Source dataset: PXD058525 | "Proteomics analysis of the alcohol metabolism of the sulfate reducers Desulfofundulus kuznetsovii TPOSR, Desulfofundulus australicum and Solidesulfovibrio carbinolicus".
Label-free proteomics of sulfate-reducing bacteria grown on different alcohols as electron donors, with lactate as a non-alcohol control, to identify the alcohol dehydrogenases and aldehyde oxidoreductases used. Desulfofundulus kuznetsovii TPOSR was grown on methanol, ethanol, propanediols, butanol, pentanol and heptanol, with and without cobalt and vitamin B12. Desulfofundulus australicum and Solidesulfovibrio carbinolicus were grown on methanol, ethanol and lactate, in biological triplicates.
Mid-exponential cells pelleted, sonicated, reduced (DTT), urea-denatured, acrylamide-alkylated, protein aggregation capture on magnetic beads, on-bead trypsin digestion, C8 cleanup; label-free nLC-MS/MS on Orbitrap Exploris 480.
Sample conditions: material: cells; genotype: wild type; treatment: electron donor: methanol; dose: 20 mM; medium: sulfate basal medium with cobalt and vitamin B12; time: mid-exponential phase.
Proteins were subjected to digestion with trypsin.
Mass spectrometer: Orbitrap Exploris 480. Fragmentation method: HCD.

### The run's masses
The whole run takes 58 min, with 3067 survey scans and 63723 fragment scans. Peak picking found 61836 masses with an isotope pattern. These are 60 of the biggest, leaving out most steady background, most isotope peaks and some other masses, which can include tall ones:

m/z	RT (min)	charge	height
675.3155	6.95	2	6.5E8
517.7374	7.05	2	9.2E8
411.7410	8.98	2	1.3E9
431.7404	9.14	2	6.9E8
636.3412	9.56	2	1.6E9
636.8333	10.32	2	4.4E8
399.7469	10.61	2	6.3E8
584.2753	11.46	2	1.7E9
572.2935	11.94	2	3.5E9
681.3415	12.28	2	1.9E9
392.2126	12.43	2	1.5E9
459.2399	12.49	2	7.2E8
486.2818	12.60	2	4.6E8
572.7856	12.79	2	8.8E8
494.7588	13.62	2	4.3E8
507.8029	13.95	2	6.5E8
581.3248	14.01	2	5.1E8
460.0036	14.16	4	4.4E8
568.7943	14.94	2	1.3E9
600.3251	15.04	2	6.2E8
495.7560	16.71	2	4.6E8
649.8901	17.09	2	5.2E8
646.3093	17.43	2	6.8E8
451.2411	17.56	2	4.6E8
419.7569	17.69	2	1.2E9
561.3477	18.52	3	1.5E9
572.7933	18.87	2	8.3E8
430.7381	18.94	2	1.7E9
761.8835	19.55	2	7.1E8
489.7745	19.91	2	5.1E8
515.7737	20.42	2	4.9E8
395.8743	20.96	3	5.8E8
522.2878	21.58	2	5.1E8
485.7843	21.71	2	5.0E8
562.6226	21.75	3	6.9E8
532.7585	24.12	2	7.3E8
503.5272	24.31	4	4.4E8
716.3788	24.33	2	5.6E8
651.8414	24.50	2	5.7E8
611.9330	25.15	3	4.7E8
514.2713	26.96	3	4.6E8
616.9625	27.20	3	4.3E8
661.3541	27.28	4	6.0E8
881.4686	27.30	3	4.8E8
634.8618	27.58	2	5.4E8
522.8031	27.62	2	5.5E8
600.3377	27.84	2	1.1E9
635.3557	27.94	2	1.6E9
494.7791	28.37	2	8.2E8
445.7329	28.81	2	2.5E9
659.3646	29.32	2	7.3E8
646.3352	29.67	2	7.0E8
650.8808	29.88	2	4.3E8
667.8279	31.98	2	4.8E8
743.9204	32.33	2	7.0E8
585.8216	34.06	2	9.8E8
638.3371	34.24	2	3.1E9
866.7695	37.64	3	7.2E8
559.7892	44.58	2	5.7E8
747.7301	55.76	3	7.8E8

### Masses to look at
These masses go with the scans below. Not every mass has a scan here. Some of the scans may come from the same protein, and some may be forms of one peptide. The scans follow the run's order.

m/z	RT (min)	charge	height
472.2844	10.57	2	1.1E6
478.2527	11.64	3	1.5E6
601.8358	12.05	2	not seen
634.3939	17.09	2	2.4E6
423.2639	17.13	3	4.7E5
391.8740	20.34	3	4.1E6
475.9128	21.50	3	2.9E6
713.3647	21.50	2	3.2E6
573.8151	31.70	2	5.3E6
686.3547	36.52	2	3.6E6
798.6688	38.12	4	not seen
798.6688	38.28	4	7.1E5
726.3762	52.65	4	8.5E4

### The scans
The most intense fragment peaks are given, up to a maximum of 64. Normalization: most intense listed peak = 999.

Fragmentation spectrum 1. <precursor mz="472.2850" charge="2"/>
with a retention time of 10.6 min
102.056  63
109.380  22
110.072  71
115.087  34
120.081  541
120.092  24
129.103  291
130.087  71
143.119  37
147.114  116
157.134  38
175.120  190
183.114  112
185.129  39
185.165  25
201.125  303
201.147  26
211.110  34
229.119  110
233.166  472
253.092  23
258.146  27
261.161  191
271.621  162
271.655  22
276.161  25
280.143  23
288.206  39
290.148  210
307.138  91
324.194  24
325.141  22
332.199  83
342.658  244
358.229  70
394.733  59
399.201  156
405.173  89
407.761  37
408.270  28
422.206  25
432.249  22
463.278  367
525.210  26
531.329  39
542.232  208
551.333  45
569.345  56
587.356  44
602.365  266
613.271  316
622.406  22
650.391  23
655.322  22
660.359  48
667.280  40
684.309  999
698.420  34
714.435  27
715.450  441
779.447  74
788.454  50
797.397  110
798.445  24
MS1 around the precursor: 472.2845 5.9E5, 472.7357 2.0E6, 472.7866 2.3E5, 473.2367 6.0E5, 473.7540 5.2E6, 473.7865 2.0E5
Possible peptides:
  EVIARVEK (99%)
Peak assignments: a(1)+ = 102.06, y(1)-H2O+ = 129.10, y(1)-NH3+ = 130.09, y(1)+ = 147.11, a(2)+ = 201.13, b(2)-H2O+ = 211.11, b(2)+ = 229.12, y(2)-H2O+ = 258.15, y(2)+ = 276.16, b(3)-H2O+ = 324.19, y(6)++ = 358.23, y(7)++ = 407.76, parent-H2O++ = 463.28, y(4)+ = 531.33, b(5)-H2O+ = 551.33, b(5)+ = 569.35, y(5)+ = 602.37, y(6)-NH3+ = 698.42, y(6)+ = 715.45, b(7)-H2O+ = 779.45
Likely also present: FLAAHDDR/2 at m/z 472.74, with y(1)+ = 175.12, b(2)+ = 261.16, y(2)+ = 290.15, b(3)+ = 332.20, y(3)+ = 405.17, y(4)+ = 542.23, y(5)+ = 613.27, b(6)+ = 655.32, y(6)+ = 684.31, y(7)+ = 797.40

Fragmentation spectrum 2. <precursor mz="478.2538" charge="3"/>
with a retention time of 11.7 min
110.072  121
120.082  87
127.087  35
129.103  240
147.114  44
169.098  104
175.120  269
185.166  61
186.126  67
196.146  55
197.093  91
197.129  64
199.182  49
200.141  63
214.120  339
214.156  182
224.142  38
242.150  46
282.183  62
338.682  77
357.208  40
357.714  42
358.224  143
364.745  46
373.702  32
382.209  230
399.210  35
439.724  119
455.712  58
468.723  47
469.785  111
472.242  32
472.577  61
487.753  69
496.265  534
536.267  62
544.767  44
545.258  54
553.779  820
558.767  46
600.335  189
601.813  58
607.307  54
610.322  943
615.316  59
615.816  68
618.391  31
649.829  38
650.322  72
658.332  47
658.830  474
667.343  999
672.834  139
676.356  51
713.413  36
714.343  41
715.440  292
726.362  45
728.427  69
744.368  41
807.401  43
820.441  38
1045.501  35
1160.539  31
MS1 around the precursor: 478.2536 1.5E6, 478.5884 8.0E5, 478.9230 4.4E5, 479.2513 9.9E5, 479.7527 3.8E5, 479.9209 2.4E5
Possible peptides:
  VNIDIDRAHSHR (99%)
Peak assignments: Imm-H = 110.07, y(1)+ = 175.12, a(2)+ = 186.13, b(2)-NH3+ = 197.09, b(2)+ = 214.12, y(6)++ = 382.21, y(3)+ = 399.21, y(7)++ = 439.72, parent-NH3+++ = 472.58, y(8)-NH3++ = 487.75, y(8)++ = 496.27, y(4)+ = 536.27, y(9)++ = 553.78, y(10)-NH3++ = 601.81, y(5)+ = 607.31, y(10)++ = 610.32, y(11)-H2O++ = 658.33, y(11)-NH3++ = 658.83, y(11)++ = 667.34

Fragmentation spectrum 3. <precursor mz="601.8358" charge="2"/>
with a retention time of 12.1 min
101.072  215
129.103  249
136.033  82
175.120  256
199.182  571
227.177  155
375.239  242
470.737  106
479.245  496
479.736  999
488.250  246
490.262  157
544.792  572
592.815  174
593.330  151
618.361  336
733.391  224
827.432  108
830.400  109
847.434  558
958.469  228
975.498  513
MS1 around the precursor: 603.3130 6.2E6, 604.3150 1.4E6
Possible peptides:
  LLQNDKDISR selected as M+1 (99%)
Peak assignments: Imm-Q = 101.07, y(1)+ = 175.12, a(2)+ = 199.18, b(2)+ = 227.18, y(3)+ = 375.24, y(8)-H2O++ = 479.25, y(8)-NH3++ = 479.74, y(8)++ = 488.25, y(4)+ = 490.26, y(9)++ = 544.79, y(5)+ = 618.36, y(6)+ = 733.39, b(7)+ = 827.43, y(7)-NH3+ = 830.40, y(7)+ = 847.43, y(8)-NH3+ = 958.47, y(8)+ = 975.50

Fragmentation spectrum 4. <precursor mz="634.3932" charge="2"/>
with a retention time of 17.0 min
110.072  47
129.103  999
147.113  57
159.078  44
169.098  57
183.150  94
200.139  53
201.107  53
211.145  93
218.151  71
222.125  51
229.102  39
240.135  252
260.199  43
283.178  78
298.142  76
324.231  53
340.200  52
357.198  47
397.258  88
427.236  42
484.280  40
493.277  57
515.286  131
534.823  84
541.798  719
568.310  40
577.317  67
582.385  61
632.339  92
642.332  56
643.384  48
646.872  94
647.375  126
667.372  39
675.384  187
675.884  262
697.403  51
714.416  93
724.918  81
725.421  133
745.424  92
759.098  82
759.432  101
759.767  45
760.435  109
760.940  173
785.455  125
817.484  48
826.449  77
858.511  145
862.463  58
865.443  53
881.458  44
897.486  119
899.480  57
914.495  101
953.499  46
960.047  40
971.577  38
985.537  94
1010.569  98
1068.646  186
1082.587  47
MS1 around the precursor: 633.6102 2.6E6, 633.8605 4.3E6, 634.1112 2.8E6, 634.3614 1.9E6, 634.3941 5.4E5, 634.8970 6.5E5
Possible peptides:
  AKPIIITVGNNK (90%)
Peak assignments: y(1)-H2O+ = 129.10, y(1)+ = 147.11, b(2)+ = 200.14, y(10)++ = 534.82, y(6)+ = 632.34, y(7)+ = 745.42, y(8)+ = 858.51, y(9)+ = 971.58, y(10)+ = 1068.65

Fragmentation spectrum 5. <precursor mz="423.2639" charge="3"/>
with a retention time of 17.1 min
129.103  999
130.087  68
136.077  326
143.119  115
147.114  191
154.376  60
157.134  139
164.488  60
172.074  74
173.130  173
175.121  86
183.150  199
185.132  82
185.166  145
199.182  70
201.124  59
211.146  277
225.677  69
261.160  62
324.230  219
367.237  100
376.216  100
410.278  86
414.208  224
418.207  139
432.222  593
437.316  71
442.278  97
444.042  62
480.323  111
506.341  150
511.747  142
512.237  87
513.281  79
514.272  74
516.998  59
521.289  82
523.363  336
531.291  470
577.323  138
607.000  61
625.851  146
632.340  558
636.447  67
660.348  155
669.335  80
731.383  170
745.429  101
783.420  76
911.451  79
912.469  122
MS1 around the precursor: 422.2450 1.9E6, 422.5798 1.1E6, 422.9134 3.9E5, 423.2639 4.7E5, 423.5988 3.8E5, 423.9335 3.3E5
The same neutral mass as scan 4, at another charge and at about the same time. Recurring here: that scan's y(1)+, y(6)+ and y(7)+.
Possible peptides:
  AKPIIITVGNNK (99%)
Peak assignments: y(1)-H2O+ = 129.10, y(1)-NH3+ = 130.09, y(1)+ = 147.11, y(2)+ = 261.16, internal PII = 324.23, b(4)+ = 410.28, y(4)-H2O+ = 414.21, y(4)+ = 432.22, internal PIII = 437.32, b(5)-NH3+ = 506.34, b(5)+ = 523.36, y(5)+ = 531.29, y(6)+ = 632.34, b(6)+ = 636.45, y(7)+ = 745.43

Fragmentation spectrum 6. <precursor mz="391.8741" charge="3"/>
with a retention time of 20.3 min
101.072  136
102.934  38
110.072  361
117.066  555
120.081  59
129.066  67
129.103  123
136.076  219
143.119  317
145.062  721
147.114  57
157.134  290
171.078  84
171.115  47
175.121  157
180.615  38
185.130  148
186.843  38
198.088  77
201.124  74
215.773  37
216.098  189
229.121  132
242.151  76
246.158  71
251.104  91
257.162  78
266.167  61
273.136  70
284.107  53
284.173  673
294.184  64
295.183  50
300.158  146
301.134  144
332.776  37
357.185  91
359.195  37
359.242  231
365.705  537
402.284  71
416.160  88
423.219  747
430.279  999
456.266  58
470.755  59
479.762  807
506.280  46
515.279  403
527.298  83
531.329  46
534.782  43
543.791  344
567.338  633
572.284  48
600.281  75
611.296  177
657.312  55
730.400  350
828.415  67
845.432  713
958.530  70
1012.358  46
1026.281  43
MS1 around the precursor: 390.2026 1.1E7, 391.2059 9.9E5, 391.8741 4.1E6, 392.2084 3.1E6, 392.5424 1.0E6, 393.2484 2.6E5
Possible peptides:
  SGALDYHALAR (99%)
Peak assignments: internal GA-CO = 101.07, Imm-H = 110.07, a(2)+ = 117.07, internal GA = 129.07, Imm-Y = 136.08, b(2)+ = 145.06, internal AL-CO = 157.13, y(1)+ = 175.12, internal AL = 185.13, b(3)-H2O+ = 198.09, internal LD-CO = 201.12, b(3)+ = 216.10, internal LD = 229.12, internal GAL = 242.15, y(2)+ = 246.16, internal YH-CO = 273.14, y(5)++ = 284.17, internal ALD = 300.16, internal YH = 301.13, y(3)+ = 359.24, y(6)++ = 365.71, internal DYH = 416.16, y(7)++ = 423.22, y(4)+ = 430.28, y(8)-H2O++ = 470.76, y(8)++ = 479.76, y(9)-H2O++ = 506.28, y(9)++ = 515.28, y(10)-H2O++ = 534.78, y(10)++ = 543.79, y(5)+ = 567.34, y(6)+ = 730.40, y(7)+ = 845.43

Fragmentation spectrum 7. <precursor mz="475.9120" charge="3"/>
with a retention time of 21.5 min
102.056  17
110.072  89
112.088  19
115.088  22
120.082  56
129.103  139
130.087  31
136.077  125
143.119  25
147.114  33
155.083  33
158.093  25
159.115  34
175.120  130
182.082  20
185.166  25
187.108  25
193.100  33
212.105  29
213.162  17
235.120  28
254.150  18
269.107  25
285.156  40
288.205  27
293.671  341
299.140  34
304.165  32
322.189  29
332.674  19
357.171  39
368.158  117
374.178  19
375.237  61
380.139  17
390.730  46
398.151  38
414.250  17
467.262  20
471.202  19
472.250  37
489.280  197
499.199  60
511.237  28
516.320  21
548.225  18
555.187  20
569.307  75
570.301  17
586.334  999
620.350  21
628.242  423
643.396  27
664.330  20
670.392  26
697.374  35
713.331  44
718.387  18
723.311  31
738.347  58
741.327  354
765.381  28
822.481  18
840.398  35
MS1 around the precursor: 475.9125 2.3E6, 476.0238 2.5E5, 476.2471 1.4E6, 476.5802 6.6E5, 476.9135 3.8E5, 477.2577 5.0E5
Possible peptides:
  TEHMEIVPNSIR (99%)
Peak assignments: Imm-E = 102.06, Imm-H = 110.07, Imm-R-NH3 = 112.09, y(1)-NH3+ = 158.09, y(1)+ = 175.12, internal IV-CO = 185.17, internal PN = 212.11, internal IV = 213.16, internal HM = 269.11, y(5)-NH3++ = 285.16, y(2)+ = 288.21, y(5)++ = 293.67, b(3)+ = 368.16, internal MEI = 374.18, y(3)+ = 375.24, internal EHM-H2O = 380.14, internal EHM = 398.15, a(4)+ = 471.20, y(4)-NH3+ = 472.25, y(4)+ = 489.28, b(4)+ = 499.20, internal HMEI = 511.24, y(5)-NH3+ = 569.31, y(5)+ = 586.33, b(5)+ = 628.24, a(6)+ = 713.33, b(6)-H2O+ = 723.31, b(6)+ = 741.33, b(7)+ = 840.40

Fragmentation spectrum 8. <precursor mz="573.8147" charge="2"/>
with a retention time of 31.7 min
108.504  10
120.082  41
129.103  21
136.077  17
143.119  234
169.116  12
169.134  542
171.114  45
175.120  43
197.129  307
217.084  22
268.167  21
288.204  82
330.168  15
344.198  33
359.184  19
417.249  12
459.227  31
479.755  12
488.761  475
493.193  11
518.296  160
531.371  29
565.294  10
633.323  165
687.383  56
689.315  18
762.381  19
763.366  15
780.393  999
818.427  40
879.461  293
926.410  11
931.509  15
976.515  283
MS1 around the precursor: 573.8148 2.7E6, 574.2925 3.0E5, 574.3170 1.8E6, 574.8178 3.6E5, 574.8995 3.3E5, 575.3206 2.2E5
Possible peptides:
  GIPVFDTEIR (99%)
Peak assignments: Imm-F = 120.08, a(2)+ = 143.12, internal PV-CO = 169.13, b(2)+ = 171.11, y(1)+ = 175.12, internal PV = 197.13, internal DT = 217.08, b(3)+ = 268.17, y(2)+ = 288.20, internal PVF = 344.20, y(3)+ = 417.25, internal PVFD = 459.23, y(8)-H2O++ = 479.76, y(8)++ = 488.76, internal FDTE = 493.19, y(4)+ = 518.30, y(5)+ = 633.32, internal PVFDTE = 689.32, y(6)-H2O+ = 762.38, y(6)-NH3+ = 763.37, y(6)+ = 780.39, y(7)+ = 879.46, y(8)+ = 976.52

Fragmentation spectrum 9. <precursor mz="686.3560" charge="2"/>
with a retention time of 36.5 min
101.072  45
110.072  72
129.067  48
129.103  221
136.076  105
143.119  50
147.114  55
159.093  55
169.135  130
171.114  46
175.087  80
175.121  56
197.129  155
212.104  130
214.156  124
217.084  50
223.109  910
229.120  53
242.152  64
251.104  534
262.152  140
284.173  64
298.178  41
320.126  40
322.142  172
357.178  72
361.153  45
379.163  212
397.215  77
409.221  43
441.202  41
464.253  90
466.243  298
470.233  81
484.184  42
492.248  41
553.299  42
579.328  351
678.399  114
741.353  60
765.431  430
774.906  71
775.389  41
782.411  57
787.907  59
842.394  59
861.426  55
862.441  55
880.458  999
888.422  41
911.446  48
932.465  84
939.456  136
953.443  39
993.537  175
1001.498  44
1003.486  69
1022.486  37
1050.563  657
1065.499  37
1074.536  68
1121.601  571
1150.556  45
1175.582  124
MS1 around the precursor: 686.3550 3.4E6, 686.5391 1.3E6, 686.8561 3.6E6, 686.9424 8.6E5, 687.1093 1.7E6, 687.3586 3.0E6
Possible peptides:
  SYAGIDSVLGFSR (99%)
Peak assignments: internal AG-CO = 101.07, internal AG = 129.07, Imm-Y = 136.08, internal GI-CO = 143.12, internal GI = 171.11, y(1)+ = 175.12, a(2)+ = 223.11, internal ID = 229.12, internal AGI = 242.15, b(2)+ = 251.10, y(2)+ = 262.15, b(3)+ = 322.14, internal AGID = 357.18, b(4)-H2O+ = 361.15, b(4)+ = 379.16, y(3)+ = 409.22, a(5)+ = 464.25, y(4)+ = 466.24, b(5)+ = 492.25, y(5)+ = 579.33, y(6)+ = 678.40, y(7)+ = 765.43, y(8)-H2O+ = 862.44, y(8)+ = 880.46, y(9)+ = 993.54, y(10)+ = 1050.56, y(11)+ = 1121.60

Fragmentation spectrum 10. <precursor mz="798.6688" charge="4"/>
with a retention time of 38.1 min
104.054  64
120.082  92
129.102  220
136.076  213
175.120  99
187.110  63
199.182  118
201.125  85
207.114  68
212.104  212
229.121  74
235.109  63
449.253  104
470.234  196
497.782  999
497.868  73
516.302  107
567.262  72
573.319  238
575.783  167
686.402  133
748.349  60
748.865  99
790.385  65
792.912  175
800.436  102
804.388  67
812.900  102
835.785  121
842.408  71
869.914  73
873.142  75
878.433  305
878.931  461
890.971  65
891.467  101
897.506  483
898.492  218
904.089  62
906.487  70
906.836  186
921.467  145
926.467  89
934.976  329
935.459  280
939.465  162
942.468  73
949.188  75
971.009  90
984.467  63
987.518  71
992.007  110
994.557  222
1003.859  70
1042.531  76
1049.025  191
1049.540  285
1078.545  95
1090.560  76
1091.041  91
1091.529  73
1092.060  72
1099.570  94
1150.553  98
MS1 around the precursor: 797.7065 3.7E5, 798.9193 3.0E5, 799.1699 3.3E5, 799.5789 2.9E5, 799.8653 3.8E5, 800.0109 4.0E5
Possible peptides:
  LLQNDKDISRYDYMIIDTPPNIGPMLR (90%)
Peak assignments: Imm-M = 104.05, Imm-Y = 136.08, y(1)+ = 175.12, a(2)+ = 199.18, internal IS = 201.13, internal PN = 212.10, internal DI = 229.12, y(8)++ = 449.25, y(9)++ = 497.78, y(4)+ = 516.30, y(5)+ = 573.32, y(6)+ = 686.40, y(7)+ = 800.44, b(13)-NH3++ = 804.39, b(13)++ = 812.90, b(14)-NH3++ = 869.91, b(14)++ = 878.43, b(14)++ iso1 = 878.93, y(8)+ = 897.51, b(15)-NH3++ = 926.47, b(15)++ = 934.98, y(9)+ = 994.56, b(17)++ = 1049.03, b(18)-H2O++ = 1090.56, b(18)-NH3++ = 1091.04, b(18)++ = 1099.57

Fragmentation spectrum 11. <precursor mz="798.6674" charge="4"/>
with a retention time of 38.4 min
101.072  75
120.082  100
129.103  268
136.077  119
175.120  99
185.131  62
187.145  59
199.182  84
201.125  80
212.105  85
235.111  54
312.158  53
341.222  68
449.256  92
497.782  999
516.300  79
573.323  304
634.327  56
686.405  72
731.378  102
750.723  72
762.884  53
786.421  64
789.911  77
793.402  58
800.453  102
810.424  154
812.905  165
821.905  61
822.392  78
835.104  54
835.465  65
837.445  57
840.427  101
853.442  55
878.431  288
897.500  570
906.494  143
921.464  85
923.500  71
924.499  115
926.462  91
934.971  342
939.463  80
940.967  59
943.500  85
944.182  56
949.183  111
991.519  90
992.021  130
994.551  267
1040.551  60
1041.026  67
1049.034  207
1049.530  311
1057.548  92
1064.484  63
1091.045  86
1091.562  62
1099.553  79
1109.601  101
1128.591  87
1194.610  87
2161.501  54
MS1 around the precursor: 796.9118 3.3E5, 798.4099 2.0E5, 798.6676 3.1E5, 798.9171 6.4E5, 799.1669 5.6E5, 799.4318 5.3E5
Same precursor as scan 10 and at about the same time. Shared peaks include scan 10's y(4)+, y(5)+, y(6)+, y(7)+, y(8)+, y(8)++, y(9)+ and y(9)++.
Possible peptides:
  LLQNDKDISRYDYMIIDTPPNIGPMLR (99%)
Peak assignments: Imm-Q = 101.07, Imm-Y = 136.08, y(1)+ = 175.12, a(2)+ = 199.18, internal IS = 201.13, internal PN = 212.11, y(8)++ = 449.26, y(9)++ = 497.78, y(4)+ = 516.30, y(5)+ = 573.32, y(6)+ = 686.41, b(12)++ = 731.38, y(7)+ = 800.45, b(13)++ = 812.91, b(14)++ = 878.43, y(8)+ = 897.50, b(8)-NH3+ = 923.50, b(15)-NH3++ = 926.46, b(15)++ = 934.97, b(16)++ = 991.52, b(16)++ iso1 = 992.02, y(9)+ = 994.55, b(17)++ = 1049.03, b(17)++ iso1 = 1049.53, b(18)-NH3++ = 1091.05, b(18)++ = 1099.55

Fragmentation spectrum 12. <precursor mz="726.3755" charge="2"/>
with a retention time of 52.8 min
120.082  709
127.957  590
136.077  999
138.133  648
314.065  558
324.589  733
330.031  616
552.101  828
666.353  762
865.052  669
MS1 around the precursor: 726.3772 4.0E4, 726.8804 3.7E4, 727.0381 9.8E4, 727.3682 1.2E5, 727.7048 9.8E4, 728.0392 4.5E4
Possible peptides:
  RSNWLEYQSLR (55%)
Peak assignments: Imm-Y = 136.08, y(5)+ = 666.35

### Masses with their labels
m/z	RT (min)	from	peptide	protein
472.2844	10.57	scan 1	EVIARVEK	ParA family protein (A0A4P6HR68)
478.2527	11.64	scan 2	VNIDIDRAHSHR	ParA family protein (A0A4P6HR68)
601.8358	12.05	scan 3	LLQNDKDISR selected as M+1	ParA family protein (A0A4P6HR68)
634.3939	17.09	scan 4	AKPIIITVGNNK	ParA family protein (A0A4P6HR68)
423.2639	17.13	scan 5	AKPIIITVGNNK	ParA family protein (A0A4P6HR68)
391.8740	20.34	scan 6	SGALDYHALAR	ParA family protein (A0A4P6HR68)
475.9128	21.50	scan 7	TEHMEIVPNSIR	ParA family protein (A0A4P6HR68)
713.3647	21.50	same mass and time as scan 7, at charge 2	TEHMEIVPNSIR	ParA family protein (A0A4P6HR68)
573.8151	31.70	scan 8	GIPVFDTEIR	ParA family protein (A0A4P6HR68)
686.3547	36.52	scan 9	SYAGIDSVLGFSR	ParA family protein (A0A4P6HR68)
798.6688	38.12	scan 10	LLQNDKDISRYDYMIIDTPPNIGPMLR	ParA family protein (A0A4P6HR68)
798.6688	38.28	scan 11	LLQNDKDISRYDYMIIDTPPNIGPMLR	ParA family protein (A0A4P6HR68)
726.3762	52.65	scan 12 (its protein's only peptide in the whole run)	RSNWLEYQSLR (uncertain)	PcfJ-like protein (A0A4P6HQ06), if the peptide is right (rests on one peptide)

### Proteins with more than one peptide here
- Scans 1, 2, 3, 4, 5, 6, 7, 8, 9, 10 and 11: 9 peptides of ParA family protein (C3Y92_20505, A0A4P6HR68, Solidesulfovibrio carbinolicus). These scans cover residues 2-13, 83-94, 102-141, 214-235 and 246-264 of its 266 residues.